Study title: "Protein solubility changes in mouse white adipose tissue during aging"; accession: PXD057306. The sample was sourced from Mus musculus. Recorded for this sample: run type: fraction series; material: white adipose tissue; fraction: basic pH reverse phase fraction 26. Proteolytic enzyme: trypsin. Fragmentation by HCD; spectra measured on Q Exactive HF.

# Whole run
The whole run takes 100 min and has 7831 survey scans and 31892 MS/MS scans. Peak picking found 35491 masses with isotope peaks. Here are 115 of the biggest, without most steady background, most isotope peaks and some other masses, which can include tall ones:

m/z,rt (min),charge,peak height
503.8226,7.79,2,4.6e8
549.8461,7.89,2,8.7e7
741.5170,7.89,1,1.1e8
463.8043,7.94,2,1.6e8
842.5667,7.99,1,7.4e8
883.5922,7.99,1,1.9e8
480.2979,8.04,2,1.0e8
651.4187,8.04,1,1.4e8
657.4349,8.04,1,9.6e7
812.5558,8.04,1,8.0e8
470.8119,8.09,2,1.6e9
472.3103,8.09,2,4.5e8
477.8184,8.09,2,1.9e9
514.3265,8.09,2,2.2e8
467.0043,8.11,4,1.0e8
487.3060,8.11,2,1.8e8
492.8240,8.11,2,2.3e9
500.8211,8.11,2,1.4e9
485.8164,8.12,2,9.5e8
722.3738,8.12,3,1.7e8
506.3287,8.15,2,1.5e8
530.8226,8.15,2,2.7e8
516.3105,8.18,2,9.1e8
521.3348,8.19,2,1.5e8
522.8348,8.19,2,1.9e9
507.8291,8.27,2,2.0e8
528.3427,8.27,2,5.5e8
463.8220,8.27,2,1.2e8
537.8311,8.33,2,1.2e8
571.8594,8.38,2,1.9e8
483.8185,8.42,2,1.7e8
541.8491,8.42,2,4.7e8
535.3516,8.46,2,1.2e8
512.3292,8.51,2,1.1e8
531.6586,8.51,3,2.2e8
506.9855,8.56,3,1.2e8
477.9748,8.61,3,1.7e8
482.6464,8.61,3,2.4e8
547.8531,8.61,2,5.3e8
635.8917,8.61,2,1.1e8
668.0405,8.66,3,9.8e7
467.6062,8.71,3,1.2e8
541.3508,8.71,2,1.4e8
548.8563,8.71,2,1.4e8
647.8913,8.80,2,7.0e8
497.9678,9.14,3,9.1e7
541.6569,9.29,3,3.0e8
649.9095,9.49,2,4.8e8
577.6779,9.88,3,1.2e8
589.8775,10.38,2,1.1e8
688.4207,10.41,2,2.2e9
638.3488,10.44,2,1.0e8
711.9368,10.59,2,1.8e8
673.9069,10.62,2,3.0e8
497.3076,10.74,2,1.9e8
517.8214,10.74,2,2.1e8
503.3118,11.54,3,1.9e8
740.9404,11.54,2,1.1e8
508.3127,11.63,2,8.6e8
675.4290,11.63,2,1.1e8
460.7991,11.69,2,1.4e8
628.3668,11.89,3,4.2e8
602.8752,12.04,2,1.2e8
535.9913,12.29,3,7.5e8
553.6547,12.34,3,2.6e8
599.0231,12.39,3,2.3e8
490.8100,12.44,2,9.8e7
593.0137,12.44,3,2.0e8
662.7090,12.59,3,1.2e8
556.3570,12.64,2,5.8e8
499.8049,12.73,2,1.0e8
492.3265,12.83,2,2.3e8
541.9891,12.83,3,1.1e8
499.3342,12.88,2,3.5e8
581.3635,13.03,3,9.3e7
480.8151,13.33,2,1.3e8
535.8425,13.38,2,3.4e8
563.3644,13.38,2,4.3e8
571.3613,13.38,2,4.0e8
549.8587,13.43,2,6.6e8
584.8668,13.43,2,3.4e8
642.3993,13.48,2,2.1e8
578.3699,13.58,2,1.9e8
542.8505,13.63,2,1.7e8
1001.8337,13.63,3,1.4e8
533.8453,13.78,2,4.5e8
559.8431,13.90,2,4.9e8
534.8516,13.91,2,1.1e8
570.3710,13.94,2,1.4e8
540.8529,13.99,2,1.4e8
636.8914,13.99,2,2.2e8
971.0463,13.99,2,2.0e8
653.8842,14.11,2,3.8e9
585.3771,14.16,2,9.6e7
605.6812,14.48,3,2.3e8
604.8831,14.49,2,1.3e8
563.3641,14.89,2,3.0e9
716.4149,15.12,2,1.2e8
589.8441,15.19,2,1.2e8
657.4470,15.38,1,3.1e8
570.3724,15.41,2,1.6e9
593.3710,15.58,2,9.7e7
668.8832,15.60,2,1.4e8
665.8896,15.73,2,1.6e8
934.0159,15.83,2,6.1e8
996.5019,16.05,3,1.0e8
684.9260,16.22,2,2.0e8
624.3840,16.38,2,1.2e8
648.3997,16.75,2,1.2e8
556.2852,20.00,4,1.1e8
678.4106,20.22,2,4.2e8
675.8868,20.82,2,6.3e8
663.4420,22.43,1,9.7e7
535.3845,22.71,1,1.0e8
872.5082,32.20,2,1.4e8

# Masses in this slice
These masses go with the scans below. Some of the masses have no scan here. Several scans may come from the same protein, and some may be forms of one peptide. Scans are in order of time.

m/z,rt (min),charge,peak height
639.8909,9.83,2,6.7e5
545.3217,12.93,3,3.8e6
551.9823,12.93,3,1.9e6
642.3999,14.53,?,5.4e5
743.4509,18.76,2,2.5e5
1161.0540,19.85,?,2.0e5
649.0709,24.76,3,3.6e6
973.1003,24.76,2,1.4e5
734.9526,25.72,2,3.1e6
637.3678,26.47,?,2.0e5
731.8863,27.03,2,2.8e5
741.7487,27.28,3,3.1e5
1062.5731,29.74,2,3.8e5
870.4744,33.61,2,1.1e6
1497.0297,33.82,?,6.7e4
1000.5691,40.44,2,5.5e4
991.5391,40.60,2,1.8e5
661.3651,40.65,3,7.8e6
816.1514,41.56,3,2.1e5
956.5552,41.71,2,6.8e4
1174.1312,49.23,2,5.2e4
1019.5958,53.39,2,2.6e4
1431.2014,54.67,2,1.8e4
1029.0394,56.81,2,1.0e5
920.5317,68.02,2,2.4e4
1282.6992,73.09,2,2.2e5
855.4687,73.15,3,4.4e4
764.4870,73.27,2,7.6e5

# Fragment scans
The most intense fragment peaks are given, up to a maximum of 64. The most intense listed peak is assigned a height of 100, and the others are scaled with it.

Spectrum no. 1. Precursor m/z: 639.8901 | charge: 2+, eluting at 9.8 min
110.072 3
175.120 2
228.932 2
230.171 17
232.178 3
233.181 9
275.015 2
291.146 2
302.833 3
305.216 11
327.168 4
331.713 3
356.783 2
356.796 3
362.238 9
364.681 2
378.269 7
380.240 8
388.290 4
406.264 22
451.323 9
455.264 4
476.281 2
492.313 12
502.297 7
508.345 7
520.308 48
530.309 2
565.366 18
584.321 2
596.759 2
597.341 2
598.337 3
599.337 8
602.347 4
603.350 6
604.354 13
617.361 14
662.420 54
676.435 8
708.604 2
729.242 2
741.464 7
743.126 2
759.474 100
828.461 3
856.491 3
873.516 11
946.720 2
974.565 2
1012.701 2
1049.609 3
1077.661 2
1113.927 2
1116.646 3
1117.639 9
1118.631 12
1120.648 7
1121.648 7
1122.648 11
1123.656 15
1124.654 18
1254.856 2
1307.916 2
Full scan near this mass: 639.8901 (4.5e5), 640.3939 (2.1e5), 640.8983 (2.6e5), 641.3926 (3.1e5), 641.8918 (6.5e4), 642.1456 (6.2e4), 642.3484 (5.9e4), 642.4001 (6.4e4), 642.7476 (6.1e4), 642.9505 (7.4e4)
Suggested sequence: (tmtpro)-TNPPGGK(tmtpro), probability 0.99
Explained peaks: 305.216 (cleaved tag), 331.713 (y4++), 378.269 (a1), 380.240 (y5++), 406.264 (b1), 451.323 (y1), 492.313 (a2), 502.297 (b2-H2O), 508.345 (y2), 520.308 (b2), 565.366 (y3), 617.361 (b3), 662.420 (y4), 759.474 (y5), 828.461 (b6), 856.491 (y6-NH3), 873.516 (y6)

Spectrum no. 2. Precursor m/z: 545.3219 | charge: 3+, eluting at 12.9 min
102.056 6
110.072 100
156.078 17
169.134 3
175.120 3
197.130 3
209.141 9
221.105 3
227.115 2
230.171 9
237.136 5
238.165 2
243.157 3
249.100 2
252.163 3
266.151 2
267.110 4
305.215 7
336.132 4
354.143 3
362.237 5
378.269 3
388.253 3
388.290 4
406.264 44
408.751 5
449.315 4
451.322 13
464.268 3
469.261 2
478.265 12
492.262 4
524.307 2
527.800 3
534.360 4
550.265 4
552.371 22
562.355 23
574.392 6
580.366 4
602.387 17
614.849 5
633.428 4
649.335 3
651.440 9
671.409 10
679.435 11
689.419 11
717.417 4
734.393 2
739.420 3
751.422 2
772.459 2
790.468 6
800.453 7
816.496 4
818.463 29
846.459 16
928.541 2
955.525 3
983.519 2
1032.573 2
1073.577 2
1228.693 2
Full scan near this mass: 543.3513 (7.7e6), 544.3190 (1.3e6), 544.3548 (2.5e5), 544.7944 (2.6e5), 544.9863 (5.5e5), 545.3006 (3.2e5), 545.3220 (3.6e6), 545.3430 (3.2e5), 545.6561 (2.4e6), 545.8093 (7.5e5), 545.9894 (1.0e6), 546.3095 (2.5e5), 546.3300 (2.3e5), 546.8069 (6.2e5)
Suggested sequence: (tmtpro)-TPVSEHLDK(tmtpro), probability 0.99
Explained peaks: 102.056 (immonium E), 110.072 (immonium H), 169.134 (int. PV-CO), 197.130 (int. PV), 249.100 (int. EH-H2O), 267.110 (int. EH), 305.215 (cleaved tag), 336.132 (int. SEH-H2O), 354.143 (int. SEH), 378.269 (a1), 406.264 (b1), 408.751 (y4++), 451.322 (y1), 464.268 (y5-H2O++), 469.261 (b6-H2O++), 478.265 (b6++), 550.265 (int. PVSEH), 574.392 (a3), 602.387 (b3), 614.849 (y8++), 671.409 (b4-H2O), 679.435 (y3), 689.419 (b4), 790.468 (a5), 800.453 (b5-H2O), 816.496 (y4), 818.463 (b5), 955.525 (b6), 1032.573 (y6), 1228.693 (y8)

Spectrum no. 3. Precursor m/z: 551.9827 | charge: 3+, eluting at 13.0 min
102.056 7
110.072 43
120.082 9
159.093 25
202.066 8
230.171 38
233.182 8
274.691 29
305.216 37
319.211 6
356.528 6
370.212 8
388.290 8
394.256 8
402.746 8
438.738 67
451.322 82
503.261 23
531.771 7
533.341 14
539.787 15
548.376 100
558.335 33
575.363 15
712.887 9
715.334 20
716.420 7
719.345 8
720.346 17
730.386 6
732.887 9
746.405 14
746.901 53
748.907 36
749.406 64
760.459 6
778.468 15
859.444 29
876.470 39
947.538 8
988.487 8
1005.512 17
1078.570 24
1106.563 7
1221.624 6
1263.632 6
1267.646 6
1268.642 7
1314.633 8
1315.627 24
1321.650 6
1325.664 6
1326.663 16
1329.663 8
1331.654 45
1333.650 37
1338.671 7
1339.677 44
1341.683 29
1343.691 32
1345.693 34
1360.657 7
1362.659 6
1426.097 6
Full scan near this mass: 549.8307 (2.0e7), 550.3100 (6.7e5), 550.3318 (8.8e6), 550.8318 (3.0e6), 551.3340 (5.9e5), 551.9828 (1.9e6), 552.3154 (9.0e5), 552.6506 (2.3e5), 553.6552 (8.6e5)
Suggested sequence: (tmtpro)-NRWDETPK(tmtpro), probability 0.98
Explained peaks: 102.056 (immonium E), 159.093 (immonium W), 274.691 (y2++), 305.216 (cleaved tag), 438.738 (b4++), 451.322 (y1), 503.261 (b5++), 548.376 (y2), 558.335 (b2-NH3), 575.363 (b2), 760.459 (y4-H2O), 778.468 (y4), 859.444 (b4-NH3), 876.470 (b4), 988.487 (b5-NH3), 1005.512 (b5), 1078.570 (a6), 1106.563 (b6)

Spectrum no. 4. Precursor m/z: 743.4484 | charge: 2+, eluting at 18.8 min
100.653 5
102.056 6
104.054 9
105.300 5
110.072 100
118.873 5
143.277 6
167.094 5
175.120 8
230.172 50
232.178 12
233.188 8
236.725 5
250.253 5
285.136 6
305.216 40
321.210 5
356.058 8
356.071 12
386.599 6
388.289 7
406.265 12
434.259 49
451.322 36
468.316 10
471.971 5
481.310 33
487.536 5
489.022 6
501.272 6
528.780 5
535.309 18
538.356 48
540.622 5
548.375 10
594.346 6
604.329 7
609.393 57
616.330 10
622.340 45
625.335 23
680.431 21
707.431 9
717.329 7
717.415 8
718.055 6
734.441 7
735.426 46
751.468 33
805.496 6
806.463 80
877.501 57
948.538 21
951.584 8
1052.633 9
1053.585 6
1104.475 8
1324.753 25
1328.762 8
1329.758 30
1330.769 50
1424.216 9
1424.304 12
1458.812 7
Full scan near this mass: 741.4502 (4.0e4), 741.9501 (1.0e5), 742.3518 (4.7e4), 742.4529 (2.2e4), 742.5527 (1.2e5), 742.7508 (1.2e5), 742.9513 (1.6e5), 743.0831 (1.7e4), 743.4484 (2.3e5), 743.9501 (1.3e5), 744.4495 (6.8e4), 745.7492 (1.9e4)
Suggested sequence: (tmtpro)-ETSLAAASK(tmtpro), probability 0.99
Explained peaks: 102.056 (immonium E), 305.216 (cleaved tag), 406.265 (a1), 434.259 (b1), 451.322 (y1), 535.309 (b2), 538.356 (y2), 594.346 (a3), 604.329 (b3-H2O), 609.393 (y3), 622.340 (b3), 680.431 (y4), 707.431 (a4), 717.415 (b4-H2O), 734.441 (prec-H2O++), 735.426 (b4), 751.468 (y5), 806.463 (b5), 877.501 (b6), 948.538 (b7), 951.584 (y7), 1052.633 (y8)

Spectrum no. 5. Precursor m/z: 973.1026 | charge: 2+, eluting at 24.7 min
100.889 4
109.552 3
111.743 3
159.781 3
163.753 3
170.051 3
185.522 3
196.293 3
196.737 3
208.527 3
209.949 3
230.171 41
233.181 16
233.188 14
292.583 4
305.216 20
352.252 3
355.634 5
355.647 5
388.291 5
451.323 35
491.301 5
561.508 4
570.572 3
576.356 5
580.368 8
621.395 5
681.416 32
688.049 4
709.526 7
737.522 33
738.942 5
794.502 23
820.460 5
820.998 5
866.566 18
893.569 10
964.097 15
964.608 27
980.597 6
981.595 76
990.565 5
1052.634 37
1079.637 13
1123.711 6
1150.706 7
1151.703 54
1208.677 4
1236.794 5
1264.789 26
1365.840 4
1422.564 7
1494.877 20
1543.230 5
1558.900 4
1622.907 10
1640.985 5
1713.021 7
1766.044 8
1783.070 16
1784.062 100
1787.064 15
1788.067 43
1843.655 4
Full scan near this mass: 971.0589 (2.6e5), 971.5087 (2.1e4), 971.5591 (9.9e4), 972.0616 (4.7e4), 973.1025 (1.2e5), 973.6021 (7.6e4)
Suggested sequence: (tmtpro)-K(tmtpro)EDAVLTEK(tmtpro), probability 0.99
Explained peaks: 305.216 (cleaved tag), 451.323 (y1), 576.356 (b5++), 580.368 (y2), 681.416 (y3), 709.526 (a1), 737.522 (b1), 738.942 (b8-H2O++), 794.502 (y4), 866.566 (b2), 893.569 (y5), 964.097 (prec-H2O++), 964.608 (y6), 981.595 (b3), 1052.634 (b4), 1079.637 (y7), 1123.711 (a5), 1151.703 (b5), 1208.677 (y8), 1236.794 (a6), 1264.789 (b6), 1365.840 (b7), 1494.877 (b8)

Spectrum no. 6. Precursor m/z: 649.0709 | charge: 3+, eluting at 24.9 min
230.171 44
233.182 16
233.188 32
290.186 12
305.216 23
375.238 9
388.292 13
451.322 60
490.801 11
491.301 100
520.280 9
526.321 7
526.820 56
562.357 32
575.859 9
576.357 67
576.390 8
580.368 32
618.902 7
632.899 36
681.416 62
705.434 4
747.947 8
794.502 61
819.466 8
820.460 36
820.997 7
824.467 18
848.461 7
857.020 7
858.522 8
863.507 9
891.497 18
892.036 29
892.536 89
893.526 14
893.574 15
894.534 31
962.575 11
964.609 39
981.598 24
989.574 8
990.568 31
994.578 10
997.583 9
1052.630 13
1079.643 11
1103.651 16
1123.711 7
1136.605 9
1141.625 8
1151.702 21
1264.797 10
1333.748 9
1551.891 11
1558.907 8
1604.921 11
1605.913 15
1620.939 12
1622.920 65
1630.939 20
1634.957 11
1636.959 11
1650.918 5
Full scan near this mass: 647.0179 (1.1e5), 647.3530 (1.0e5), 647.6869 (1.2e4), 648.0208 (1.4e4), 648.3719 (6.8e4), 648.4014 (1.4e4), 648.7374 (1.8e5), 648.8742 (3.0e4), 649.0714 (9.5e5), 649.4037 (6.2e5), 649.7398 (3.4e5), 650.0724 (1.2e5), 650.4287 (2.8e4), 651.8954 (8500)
The same neutral mass as scan 5, at another charge and at about the same time. The peaks in common include scan 5's b6, y1, y2, y3, y4, y5, y6 and y7.
Suggested sequence: (tmtpro)-K(tmtpro)EDAVLTEK(tmtpro), probability 0.99
Explained peaks: 305.216 (cleaved tag), 451.322 (y1), 491.301 (b3++), 526.820 (b4++), 562.357 (y2-H2O), 576.357 (b5++), 580.368 (y2), 632.899 (b6++), 681.416 (y3), 747.947 (b8++), 794.502 (y4), 893.574 (y5), 964.609 (y6), 981.598 (b3), 1052.630 (b4), 1079.643 (y7), 1123.711 (a5), 1151.702 (b5), 1264.797 (b6)

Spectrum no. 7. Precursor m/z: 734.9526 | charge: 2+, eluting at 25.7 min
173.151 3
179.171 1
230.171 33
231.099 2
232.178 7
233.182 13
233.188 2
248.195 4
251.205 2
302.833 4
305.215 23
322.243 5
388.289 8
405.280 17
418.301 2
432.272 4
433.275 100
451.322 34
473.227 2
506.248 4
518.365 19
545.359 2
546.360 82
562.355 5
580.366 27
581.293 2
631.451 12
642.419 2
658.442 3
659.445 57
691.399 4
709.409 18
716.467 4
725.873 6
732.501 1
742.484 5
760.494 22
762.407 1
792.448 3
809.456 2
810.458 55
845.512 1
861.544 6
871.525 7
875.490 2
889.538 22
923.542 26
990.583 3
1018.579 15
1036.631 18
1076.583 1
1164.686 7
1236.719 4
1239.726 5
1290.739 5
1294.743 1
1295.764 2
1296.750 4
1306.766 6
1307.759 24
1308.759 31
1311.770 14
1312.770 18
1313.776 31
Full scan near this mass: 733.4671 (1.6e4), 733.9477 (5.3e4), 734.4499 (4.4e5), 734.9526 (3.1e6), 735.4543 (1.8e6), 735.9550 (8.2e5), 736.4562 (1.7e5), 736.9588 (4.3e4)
Suggested sequence: (tmtpro)-QLITEEK(tmtpro), probability 0.99
Explained peaks: 231.099 (int. TE), 305.215 (cleaved tag), 405.280 (a1), 433.275 (b1), 451.322 (y1), 473.227 (int. ITEE), 518.365 (a2), 546.360 (b2), 562.355 (y2-H2O), 580.366 (y2), 631.451 (a3), 642.419 (b3-NH3), 659.445 (b3), 691.399 (y3-H2O), 709.409 (y3), 732.501 (a4), 742.484 (b4-H2O), 760.494 (b4), 792.448 (y4-H2O), 810.458 (y4), 861.544 (a5), 871.525 (b5-H2O), 889.538 (b5), 923.542 (y5), 990.583 (a6), 1018.579 (b6), 1036.631 (y6)

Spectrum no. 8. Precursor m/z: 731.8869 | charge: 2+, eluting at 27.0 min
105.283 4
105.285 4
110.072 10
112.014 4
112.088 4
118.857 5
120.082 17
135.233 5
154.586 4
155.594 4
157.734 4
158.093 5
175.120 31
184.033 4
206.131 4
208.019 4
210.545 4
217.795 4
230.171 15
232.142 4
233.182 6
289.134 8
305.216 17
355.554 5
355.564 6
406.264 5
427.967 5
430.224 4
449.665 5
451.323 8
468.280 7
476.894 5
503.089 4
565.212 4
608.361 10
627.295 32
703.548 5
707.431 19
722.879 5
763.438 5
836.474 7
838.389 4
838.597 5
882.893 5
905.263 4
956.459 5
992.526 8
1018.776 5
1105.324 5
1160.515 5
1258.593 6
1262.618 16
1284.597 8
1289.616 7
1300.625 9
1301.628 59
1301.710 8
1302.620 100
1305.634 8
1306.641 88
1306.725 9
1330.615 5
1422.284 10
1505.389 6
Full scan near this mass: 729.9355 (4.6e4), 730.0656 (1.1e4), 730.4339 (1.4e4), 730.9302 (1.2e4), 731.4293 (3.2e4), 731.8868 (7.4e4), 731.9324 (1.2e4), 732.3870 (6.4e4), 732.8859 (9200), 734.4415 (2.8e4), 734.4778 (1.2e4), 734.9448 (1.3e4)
Suggested sequence: (tmtpro)-TTTVESSFMR, probability 0.99
Explained peaks: 112.088 (immonium R-NH3), 120.082 (immonium F), 158.093 (y1-NH3), 175.120 (y1), 289.134 (y2-NH3), 305.216 (cleaved tag), 406.264 (b1), 608.361 (b3), 627.295 (y5), 707.431 (b4), 722.879 (prec-H2O++), 836.474 (b5), 838.389 (y7-NH3), 956.459 (y8), 992.526 (b7-H2O)

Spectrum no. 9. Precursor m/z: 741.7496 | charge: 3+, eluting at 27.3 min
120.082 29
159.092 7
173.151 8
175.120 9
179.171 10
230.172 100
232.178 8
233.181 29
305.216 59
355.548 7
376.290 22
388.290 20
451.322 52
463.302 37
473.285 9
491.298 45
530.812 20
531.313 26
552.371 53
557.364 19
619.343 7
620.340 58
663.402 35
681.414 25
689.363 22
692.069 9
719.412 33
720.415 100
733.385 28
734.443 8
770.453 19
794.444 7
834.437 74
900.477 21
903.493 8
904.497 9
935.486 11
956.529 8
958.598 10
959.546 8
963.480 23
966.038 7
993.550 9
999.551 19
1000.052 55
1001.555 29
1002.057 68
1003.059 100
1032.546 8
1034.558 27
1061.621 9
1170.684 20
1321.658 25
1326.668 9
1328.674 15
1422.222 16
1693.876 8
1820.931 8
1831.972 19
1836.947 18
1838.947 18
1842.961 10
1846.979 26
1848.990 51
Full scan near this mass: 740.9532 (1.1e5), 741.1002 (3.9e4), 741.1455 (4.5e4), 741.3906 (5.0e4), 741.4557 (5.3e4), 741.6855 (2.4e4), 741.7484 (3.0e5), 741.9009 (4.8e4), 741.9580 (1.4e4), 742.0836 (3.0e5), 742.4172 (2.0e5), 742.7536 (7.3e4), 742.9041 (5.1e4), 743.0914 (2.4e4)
Suggested sequence: (tmtpro)-WEVDEM(ox)K(tmtpro)ETK(tmtpro), probability 0.99
Explained peaks: 159.092 (immonium W), 305.216 (cleaved tag), 451.322 (y1), 463.302 (a1), 491.298 (b1), 552.371 (y2), 557.364 (y4++), 620.340 (b2), 663.402 (y3-H2O), 681.414 (y3), 719.412 (b3), 720.415 (prec-CH4SO+++), 834.437 (b4), 935.486 (a5), 963.480 (b5)

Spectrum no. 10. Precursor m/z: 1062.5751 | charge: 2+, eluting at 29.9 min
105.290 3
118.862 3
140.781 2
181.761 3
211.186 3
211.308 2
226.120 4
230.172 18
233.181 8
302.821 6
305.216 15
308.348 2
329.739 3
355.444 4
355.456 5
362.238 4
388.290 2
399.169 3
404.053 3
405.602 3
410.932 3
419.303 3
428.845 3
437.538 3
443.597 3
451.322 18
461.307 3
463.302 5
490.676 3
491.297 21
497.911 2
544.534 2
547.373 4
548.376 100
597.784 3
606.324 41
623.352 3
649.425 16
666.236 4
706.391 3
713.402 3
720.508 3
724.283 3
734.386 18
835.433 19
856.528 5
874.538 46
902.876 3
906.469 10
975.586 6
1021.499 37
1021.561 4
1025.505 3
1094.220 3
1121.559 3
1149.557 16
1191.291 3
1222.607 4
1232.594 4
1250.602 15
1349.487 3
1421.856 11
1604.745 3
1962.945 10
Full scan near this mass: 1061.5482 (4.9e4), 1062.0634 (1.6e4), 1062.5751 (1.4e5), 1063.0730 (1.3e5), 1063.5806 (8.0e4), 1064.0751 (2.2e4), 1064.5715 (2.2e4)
Suggested sequence: (tmtpro)-WDQTADQTPGATPK(tmtpro), probability 0.99
Explained peaks: 226.120 (int. PGA), 305.216 (cleaved tag), 451.322 (y1), 463.302 (a1), 491.297 (b1), 548.376 (y2), 606.324 (b2), 649.425 (y3), 706.391 (a3), 734.386 (b3), 835.433 (b4), 856.528 (y6-H2O), 874.538 (y6), 906.469 (b5), 975.586 (y7), 1021.499 (b6), 1121.559 (a7), 1149.557 (b7), 1222.607 (a8), 1232.594 (b8-H2O), 1250.602 (b8)

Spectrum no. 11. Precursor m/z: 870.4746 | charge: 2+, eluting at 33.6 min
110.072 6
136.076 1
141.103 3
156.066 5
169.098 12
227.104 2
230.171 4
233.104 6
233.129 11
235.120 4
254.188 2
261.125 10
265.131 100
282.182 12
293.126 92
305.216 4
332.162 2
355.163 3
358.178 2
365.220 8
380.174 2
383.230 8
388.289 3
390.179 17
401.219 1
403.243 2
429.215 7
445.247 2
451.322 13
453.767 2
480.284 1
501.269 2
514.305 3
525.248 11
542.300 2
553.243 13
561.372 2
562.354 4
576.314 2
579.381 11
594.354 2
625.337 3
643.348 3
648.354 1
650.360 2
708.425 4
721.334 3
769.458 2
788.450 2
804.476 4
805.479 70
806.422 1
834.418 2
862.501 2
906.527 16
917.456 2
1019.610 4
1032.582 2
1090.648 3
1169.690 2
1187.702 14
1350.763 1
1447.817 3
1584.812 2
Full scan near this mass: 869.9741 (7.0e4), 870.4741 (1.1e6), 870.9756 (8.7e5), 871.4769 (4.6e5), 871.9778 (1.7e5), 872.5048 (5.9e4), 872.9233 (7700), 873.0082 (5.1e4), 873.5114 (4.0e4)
Suggested sequence: (ac)-SYPYPALTPEQK(tmtpro), probability 0.90
Explained peaks: 136.076 (immonium Y), 282.182 (int. PAL), 305.216 (cleaved tag), 332.162 (int. YPA), 355.163 (int. PEQ), 358.178 (int. PYP), 383.230 (int. PALT), 429.215 (int. PYPA), 445.247 (int. YPAL), 451.322 (y1), 480.284 (int. PALTP), 542.300 (int. PYPAL), 561.372 (y2-H2O), 562.354 (y2-NH3), 579.381 (y2), 594.354 (y8++), 643.348 (int. PYPALT), 708.425 (y3), 788.450 (y4-NH3), 805.479 (y4), 906.527 (y5), 1019.610 (y6), 1090.648 (y7), 1169.690 (y8-H2O), 1187.702 (y8), 1350.763 (y9), 1447.817 (y10)

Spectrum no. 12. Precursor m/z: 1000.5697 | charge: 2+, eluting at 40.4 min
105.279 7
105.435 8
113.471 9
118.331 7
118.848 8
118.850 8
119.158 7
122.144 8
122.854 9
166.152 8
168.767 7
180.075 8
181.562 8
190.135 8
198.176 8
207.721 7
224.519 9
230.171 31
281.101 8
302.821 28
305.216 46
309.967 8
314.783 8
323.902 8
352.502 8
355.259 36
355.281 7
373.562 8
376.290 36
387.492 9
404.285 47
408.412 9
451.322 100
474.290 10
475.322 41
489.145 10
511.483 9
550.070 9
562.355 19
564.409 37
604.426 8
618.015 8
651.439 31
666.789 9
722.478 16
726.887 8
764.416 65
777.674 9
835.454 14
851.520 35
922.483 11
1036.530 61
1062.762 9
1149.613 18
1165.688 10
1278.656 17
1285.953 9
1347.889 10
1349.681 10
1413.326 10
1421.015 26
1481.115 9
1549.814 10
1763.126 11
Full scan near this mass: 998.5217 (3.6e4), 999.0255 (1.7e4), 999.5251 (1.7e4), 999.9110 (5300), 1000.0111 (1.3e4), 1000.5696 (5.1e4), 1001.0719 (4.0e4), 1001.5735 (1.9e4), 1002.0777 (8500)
Suggested sequence: (tmtpro)-VASSDASNIEASIK(tmtpro), probability 0.99
Explained peaks: 305.216 (cleaved tag), 376.290 (a1), 404.285 (b1), 451.322 (y1), 475.322 (b2), 562.355 (b3), 564.409 (y2), 651.439 (y3), 722.478 (y4), 764.416 (b5), 835.454 (b6), 851.520 (y5), 922.483 (b7), 1036.530 (b8), 1149.613 (b9), 1165.688 (y8), 1278.656 (b10), 1549.814 (b13)

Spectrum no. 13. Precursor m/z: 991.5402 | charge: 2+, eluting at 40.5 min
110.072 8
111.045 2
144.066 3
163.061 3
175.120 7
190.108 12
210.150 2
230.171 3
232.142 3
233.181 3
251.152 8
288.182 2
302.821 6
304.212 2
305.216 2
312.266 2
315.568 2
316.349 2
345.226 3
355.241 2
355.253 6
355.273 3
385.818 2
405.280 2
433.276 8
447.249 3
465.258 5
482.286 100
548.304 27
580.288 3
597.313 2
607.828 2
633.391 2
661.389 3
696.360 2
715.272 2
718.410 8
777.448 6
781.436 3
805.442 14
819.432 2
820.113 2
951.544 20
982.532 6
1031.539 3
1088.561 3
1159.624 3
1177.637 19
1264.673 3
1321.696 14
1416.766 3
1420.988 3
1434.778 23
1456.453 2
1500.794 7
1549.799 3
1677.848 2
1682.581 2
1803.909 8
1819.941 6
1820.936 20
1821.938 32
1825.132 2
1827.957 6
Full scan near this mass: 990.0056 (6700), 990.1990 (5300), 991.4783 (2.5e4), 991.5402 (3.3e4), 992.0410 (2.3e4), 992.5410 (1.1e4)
Suggested sequence: (tmtpro)-QDLGSPEGIALDHLGR, probability 0.99
Explained peaks: 110.072 (immonium H), 175.120 (y1), 232.142 (y2), 251.152 (int. HL), 305.216 (cleaved tag), 345.226 (y3), 405.280 (a1), 433.276 (b1), 465.258 (y4-NH3), 482.286 (y4), 548.304 (b2), 580.288 (y5-NH3), 597.313 (y5), 633.391 (a3), 661.389 (b3), 718.410 (b4), 777.448 (a5), 781.436 (y7), 805.442 (b5), 819.432 (b13++), 951.544 (y9), 982.532 (prec-H2O++), 1031.539 (b7), 1088.561 (b8), 1159.624 (y11-H2O), 1177.637 (y11), 1264.673 (y12), 1321.696 (y13), 1416.766 (y14-H2O), 1434.778 (y14), 1500.794 (b12), 1549.799 (y15)

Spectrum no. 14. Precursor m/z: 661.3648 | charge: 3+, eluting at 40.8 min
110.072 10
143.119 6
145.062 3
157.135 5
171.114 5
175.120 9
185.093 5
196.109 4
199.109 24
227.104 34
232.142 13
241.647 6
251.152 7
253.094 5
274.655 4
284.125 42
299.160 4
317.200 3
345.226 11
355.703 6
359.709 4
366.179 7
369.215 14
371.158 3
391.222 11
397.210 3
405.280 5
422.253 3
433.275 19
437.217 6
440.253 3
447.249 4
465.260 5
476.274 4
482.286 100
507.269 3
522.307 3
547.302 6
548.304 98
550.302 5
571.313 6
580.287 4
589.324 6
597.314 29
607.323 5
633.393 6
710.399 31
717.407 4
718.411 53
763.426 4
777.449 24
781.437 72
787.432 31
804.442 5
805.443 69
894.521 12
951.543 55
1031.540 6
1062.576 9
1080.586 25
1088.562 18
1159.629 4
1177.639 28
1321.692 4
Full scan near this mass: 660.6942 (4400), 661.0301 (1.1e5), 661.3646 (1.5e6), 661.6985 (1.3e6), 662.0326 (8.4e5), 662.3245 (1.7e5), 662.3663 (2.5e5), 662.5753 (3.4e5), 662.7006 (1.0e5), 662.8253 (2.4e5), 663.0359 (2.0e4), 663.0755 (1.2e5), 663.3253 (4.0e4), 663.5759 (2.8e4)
Same neutral mass as scan 13, at another charge and at about the same time. Recurring here: that scan's y2, y3, y4, y5, y7, y9, y11 and y13.
Suggested sequence: (tmtpro)-QDLGSPEGIALDHLGR, probability 0.99
Explained peaks: 110.072 (immonium H), 143.119 (int. LG-CO), 145.062 (int. GS), 171.114 (int. LG), 175.120 (y1), 185.093 (int. SP), 199.109 (int. PE-CO), 227.104 (int. PE), 232.142 (y2), 241.647 (y4++), 251.152 (int. HL), 253.094 (int. DH), 284.125 (int. PEG), 299.160 (y5++), 345.226 (y3), 355.703 (y6++), 366.179 (int. LDH), 371.158 (int. GSPE), 391.222 (y7++), 397.210 (int. PEGI), 405.280 (a1), 433.275 (b1), 437.217 (int. ALDH), 465.260 (y4-NH3), 476.274 (y9++), 482.286 (y4), 548.304 (b2), 580.287 (y5-NH3), 589.324 (y11++), 597.314 (y5), 633.393 (a3), 710.399 (y6), 718.411 (b4), 763.426 (y7-H2O), 777.449 (a5), 781.437 (y7), 787.432 (b5-H2O), 805.443 (b5), 894.521 (y8), 951.543 (y9), 1031.540 (b7), 1062.576 (y10-H2O), 1080.586 (y10), 1088.562 (b8), 1159.629 (y11-H2O), 1177.639 (y11), 1321.692 (y13)

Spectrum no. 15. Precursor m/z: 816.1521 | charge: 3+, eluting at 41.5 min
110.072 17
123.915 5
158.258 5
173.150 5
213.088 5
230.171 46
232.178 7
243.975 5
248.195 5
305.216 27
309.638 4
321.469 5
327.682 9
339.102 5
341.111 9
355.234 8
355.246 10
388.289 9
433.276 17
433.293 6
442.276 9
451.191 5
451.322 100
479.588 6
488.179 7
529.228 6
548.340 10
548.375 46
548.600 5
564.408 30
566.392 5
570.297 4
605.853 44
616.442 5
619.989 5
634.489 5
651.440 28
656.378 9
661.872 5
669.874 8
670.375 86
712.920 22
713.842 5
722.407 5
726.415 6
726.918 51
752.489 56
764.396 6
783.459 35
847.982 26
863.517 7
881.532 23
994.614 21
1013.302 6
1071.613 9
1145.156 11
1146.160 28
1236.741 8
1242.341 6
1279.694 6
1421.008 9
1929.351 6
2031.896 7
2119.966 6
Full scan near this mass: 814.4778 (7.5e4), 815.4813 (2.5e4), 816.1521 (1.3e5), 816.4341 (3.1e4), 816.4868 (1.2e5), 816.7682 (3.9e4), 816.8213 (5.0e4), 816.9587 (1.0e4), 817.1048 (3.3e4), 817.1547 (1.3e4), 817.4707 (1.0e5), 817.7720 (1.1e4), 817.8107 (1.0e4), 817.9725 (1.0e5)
Suggested sequence: (tmtpro)-QK(tmtpro)TEDELLETSLK(tmtpro), probability 0.99
Explained peaks: 305.216 (cleaved tag), 433.276 (b1), 433.293 (b2++), 451.322 (y1), 548.340 (b4++), 564.408 (y2), 605.853 (b5++), 651.440 (y3), 670.375 (b6++), 726.918 (b7++), 752.489 (y4), 783.459 (b8++), 847.982 (b9++), 863.517 (y5-H2O), 881.532 (y5), 994.614 (y6), 1236.741 (y8)

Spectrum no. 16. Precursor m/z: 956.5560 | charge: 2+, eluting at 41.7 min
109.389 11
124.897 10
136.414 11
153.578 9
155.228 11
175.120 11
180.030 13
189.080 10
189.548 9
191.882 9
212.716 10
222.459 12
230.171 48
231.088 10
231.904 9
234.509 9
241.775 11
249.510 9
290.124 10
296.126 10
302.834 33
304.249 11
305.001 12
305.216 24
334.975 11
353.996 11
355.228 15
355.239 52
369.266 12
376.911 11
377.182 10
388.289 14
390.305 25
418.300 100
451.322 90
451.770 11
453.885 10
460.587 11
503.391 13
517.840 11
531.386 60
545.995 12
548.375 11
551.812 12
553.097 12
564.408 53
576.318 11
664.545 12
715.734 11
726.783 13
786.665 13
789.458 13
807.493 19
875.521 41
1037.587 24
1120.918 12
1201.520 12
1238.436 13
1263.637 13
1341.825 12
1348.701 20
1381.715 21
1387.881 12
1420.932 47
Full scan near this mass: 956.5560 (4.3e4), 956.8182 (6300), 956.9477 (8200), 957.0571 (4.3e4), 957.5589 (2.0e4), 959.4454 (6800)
Suggested sequence: (tmtpro)-LITQDTENELK(tmtpro), probability 0.99
Explained peaks: 305.216 (cleaved tag), 390.305 (a1), 418.300 (b1), 451.322 (y1), 503.391 (a2), 531.386 (b2), 564.408 (y2), 807.493 (y4), 875.521 (b5), 1037.587 (y6), 1263.637 (y8-NH3), 1348.701 (b9), 1381.715 (y9)

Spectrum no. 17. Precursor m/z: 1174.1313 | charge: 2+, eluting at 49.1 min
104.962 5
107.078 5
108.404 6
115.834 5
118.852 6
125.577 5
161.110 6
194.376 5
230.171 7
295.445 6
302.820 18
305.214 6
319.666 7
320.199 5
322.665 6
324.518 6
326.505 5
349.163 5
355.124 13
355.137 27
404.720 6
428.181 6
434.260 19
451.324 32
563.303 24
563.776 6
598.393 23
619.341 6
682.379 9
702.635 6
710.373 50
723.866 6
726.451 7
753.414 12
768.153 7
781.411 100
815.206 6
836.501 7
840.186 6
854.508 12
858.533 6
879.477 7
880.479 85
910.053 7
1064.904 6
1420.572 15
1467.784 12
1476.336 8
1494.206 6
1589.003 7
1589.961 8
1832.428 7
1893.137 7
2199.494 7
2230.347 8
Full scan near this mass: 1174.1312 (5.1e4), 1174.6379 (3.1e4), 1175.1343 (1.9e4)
Suggested sequence: (tmtpro)-EEFAVPENSSVQQFK(tmtpro), probability 0.99
Explained peaks: 305.214 (cleaved tag), 428.181 (int. PENS), 434.260 (b1), 451.324 (y1), 563.303 (b2), 598.393 (y2), 682.379 (a3), 710.373 (b3), 726.451 (y3), 753.414 (a4), 781.411 (b4), 836.501 (y4-H2O), 854.508 (y4), 880.479 (b5), 1467.784 (y10)

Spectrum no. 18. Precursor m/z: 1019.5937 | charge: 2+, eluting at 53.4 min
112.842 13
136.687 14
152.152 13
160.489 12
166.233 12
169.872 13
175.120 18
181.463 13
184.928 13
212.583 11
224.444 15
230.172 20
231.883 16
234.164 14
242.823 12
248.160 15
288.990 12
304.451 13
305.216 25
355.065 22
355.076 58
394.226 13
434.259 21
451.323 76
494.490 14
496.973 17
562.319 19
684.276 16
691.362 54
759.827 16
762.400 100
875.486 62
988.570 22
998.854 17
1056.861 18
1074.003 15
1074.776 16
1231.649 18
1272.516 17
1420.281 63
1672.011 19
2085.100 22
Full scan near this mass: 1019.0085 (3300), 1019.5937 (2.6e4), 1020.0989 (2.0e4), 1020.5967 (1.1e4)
Suggested sequence: (tmtpro)-EQEAIIENVGSLK(tmtpro), probability 0.99
Explained peaks: 305.216 (cleaved tag), 434.259 (b1), 451.323 (y1), 562.319 (b2), 691.362 (b3), 762.400 (b4), 875.486 (b5), 988.570 (b6), 1231.649 (b8)

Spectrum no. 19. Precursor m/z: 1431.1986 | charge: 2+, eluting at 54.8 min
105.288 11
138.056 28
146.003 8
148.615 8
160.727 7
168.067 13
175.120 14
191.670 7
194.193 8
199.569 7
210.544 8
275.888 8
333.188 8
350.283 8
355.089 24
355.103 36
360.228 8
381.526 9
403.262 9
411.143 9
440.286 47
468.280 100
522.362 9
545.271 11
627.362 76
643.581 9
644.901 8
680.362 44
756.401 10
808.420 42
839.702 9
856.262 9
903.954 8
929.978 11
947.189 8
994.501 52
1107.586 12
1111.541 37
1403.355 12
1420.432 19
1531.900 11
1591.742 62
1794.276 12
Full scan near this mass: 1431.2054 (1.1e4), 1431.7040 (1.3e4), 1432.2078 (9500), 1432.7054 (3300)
Suggested sequence: (tmtpro)-YPDQWIVPGGGM(ox)EPEEEPGGAAVR, probability 0.90
Explained peaks: 175.120 (y1), 440.286 (a1), 468.280 (b1), 627.362 (y7), 680.362 (b3), 756.401 (y8), 808.420 (b4), 994.501 (b5), 1107.586 (b6), 1111.541 (y11), 1591.742 (y17-CH4SO)

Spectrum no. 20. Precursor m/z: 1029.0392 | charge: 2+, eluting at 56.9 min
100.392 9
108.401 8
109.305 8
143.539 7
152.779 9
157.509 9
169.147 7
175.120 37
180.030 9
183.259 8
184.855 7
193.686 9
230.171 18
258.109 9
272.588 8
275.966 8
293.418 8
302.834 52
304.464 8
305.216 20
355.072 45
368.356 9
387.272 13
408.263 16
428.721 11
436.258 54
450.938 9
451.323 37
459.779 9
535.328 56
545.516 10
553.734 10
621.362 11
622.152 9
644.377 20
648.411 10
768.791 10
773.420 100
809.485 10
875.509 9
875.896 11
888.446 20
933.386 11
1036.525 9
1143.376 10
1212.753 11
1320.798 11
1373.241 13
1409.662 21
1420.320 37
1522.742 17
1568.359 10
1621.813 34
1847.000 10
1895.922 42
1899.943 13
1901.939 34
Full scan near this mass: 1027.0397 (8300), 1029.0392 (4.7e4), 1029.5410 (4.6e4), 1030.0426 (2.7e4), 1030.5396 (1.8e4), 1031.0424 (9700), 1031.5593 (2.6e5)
Suggested sequence: (tmtpro)-MVLGSTFEDEQEVIR, probability 0.99
Explained peaks: 175.120 (y1), 305.216 (cleaved tag), 387.272 (y3), 408.263 (a1), 436.258 (b1), 535.328 (b2), 644.377 (y5), 648.411 (b3), 773.420 (y6), 875.509 (b6-H2O), 888.446 (y7), 1409.662 (y12), 1522.742 (y13), 1621.813 (y14)

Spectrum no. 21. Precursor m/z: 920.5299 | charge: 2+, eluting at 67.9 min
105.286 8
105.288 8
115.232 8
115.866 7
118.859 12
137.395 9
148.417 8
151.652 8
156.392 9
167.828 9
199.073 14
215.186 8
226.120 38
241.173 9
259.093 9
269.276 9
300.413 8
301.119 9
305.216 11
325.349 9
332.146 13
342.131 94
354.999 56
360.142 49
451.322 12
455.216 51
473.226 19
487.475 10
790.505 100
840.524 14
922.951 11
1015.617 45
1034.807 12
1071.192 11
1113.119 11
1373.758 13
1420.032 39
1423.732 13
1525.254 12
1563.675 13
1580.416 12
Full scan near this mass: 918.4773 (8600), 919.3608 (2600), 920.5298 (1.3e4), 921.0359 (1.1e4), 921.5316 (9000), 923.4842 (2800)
Suggested sequence: (ac)-TDTLLPAAPQPLEK(tmtpro), probability 0.90
Explained peaks: 226.120 (int. PQ), 259.093 (b2), 305.216 (cleaved tag), 332.146 (a3), 342.131 (b3-H2O), 360.142 (b3), 451.322 (y1), 455.216 (b4-H2O), 473.226 (b4), 790.505 (y4), 1015.617 (y6)

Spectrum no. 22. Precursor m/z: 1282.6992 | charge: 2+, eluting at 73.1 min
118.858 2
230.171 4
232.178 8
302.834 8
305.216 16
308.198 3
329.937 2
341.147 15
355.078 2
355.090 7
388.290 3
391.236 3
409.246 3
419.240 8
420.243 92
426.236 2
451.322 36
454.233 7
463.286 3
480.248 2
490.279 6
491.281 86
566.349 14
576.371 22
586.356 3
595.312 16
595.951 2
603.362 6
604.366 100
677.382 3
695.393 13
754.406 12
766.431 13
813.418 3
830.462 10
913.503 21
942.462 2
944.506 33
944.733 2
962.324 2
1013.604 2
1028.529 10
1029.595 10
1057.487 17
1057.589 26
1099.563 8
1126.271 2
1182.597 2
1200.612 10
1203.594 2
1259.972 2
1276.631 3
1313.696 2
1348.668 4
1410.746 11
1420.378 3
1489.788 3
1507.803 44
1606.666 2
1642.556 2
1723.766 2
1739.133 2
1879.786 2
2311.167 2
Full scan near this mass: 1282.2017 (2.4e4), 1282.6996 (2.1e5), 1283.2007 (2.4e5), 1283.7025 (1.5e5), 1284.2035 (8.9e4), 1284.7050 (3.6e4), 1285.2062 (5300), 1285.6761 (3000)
Suggested sequence: (tmtpro)-DAIPENLPPLTADFAEDK(tmtpro), probability 0.99
Explained peaks: 305.216 (cleaved tag), 308.198 (int. LPP), 341.147 (int. PEN), 409.246 (int. PPLT), 420.243 (b1), 451.322 (y1), 454.233 (int. IPEN), 463.286 (a2), 491.281 (b2), 566.349 (y2), 576.371 (a3), 586.356 (b3-H2O), 595.312 (int. PPLTAD), 604.366 (b3), 677.382 (y3-H2O), 695.393 (y3), 754.406 (y11++), 766.431 (y4), 830.462 (b5), 913.503 (y5), 944.506 (b6), 1028.529 (y6), 1029.595 (a7), 1057.589 (b7), 1099.563 (y7), 1182.597 (y8-H2O), 1200.612 (y8), 1313.696 (y9), 1410.746 (y10), 1489.788 (y11-H2O), 1507.803 (y11)

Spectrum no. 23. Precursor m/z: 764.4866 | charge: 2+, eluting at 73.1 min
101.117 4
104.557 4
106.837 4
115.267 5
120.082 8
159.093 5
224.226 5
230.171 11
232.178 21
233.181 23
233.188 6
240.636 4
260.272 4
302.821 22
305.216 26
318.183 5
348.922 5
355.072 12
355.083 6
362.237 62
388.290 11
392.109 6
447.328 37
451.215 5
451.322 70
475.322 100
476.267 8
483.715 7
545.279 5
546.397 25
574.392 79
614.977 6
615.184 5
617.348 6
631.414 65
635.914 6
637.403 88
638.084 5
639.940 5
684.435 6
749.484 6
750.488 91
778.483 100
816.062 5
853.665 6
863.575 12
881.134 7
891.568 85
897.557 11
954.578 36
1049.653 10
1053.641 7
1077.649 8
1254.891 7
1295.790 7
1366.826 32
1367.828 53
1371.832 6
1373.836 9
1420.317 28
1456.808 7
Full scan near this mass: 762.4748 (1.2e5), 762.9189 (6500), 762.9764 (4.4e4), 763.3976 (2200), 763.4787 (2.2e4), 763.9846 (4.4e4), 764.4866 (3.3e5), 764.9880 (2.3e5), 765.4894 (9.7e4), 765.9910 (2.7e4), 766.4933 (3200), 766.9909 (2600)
Suggested sequence: (tmtpro)-GLVGFLWK(tmtpro), probability 0.99
Explained peaks: 120.082 (immonium F), 159.093 (immonium W), 305.216 (cleaved tag), 318.183 (int. GFL), 362.237 (b1), 447.328 (a2), 451.322 (y1), 475.322 (b2), 546.397 (a3), 574.392 (b3), 631.414 (b4), 637.403 (y2), 750.488 (y3), 778.483 (b5), 863.575 (a6), 891.568 (b6), 897.557 (y4), 954.578 (y5), 1049.653 (a7), 1053.641 (y6), 1077.649 (b7)

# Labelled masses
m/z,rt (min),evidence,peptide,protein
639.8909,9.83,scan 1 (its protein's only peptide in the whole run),(tmtpro)-TNPPGGK(tmtpro),Jpt2 (rests on one peptide)
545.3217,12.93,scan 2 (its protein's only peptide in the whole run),(tmtpro)-TPVSEHLDK(tmtpro),St6galnac1 (rests on one peptide)
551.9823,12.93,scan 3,(tmtpro)-NRWDETPK(tmtpro),Sf3b1
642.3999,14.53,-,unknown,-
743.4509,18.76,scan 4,(tmtpro)-ETSLAAASK(tmtpro),Mycbp2
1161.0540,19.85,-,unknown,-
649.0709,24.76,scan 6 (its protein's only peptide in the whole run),(tmtpro)-K(tmtpro)EDAVLTEK(tmtpro),Qsox1 (rests on one peptide)
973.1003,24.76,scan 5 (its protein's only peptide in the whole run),(tmtpro)-K(tmtpro)EDAVLTEK(tmtpro),Qsox1 (rests on one peptide)
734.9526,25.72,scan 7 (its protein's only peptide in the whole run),(tmtpro)-QLITEEK(tmtpro),Dpp4 (rests on one peptide)
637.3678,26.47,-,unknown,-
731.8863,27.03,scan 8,(tmtpro)-TTTVESSFMR,Smtn
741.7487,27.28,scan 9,(tmtpro)-WEVDEM(ox)K(tmtpro)ETK(tmtpro),Canx
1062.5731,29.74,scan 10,(tmtpro)-WDQTADQTPGATPK(tmtpro),Sf3b1
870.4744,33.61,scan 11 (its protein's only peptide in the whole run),(ac)-SYPYPALTPEQK(tmtpro),a variant or close relative of Aldoa (rests on one peptide)
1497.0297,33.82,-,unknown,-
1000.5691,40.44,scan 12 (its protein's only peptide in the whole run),(tmtpro)-VASSDASNIEASIK(tmtpro),Acad10 (rests on one peptide)
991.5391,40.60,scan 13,(tmtpro)-QDLGSPEGIALDHLGR,Nid1
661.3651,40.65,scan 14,(tmtpro)-QDLGSPEGIALDHLGR,Nid1
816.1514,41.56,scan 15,(tmtpro)-QK(tmtpro)TEDELLETSLK(tmtpro),Ces1d
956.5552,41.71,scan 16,(tmtpro)-LITQDTENELK(tmtpro),Stat5a (or a close relative)
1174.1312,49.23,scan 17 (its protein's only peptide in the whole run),(tmtpro)-EEFAVPENSSVQQFK(tmtpro),Ubqln1 (rests on one peptide)
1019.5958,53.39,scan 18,(tmtpro)-EQEAIIENVGSLK(tmtpro),Macf1
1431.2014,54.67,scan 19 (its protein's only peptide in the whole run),(tmtpro)-YPDQWIVPGGGM(ox)EPEEEPGGAAVR,Nudt4 (rests on one peptide)
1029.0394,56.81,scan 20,(tmtpro)-MVLGSTFEDEQEVIR,Cyp20a1
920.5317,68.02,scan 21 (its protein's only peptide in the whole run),(ac)-TDTLLPAAPQPLEK(tmtpro),Rhpn2 (rests on one peptide)
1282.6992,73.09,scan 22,(tmtpro)-DAIPENLPPLTADFAEDK(tmtpro),"ALB of Bos taurus, a contaminant"
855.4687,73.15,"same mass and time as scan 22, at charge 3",(tmtpro)-DAIPENLPPLTADFAEDK(tmtpro),"ALB of Bos taurus, a contaminant"
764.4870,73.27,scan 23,(tmtpro)-GLVGFLWK(tmtpro),Nid1

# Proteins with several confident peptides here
- Scans 3 and 10: 2 peptides of Splicing factor 3B subunit 1 (Sf3b1, Q99NB9). These scans cover residues 200-213 and 291-298 of its 1304 residues.
- Scans 13, 14 and 23: 2 peptides of Nidogen-1 (Nid1, P10493). These scans cover residues 224-231 and 1016-1031 of its 1245 residues.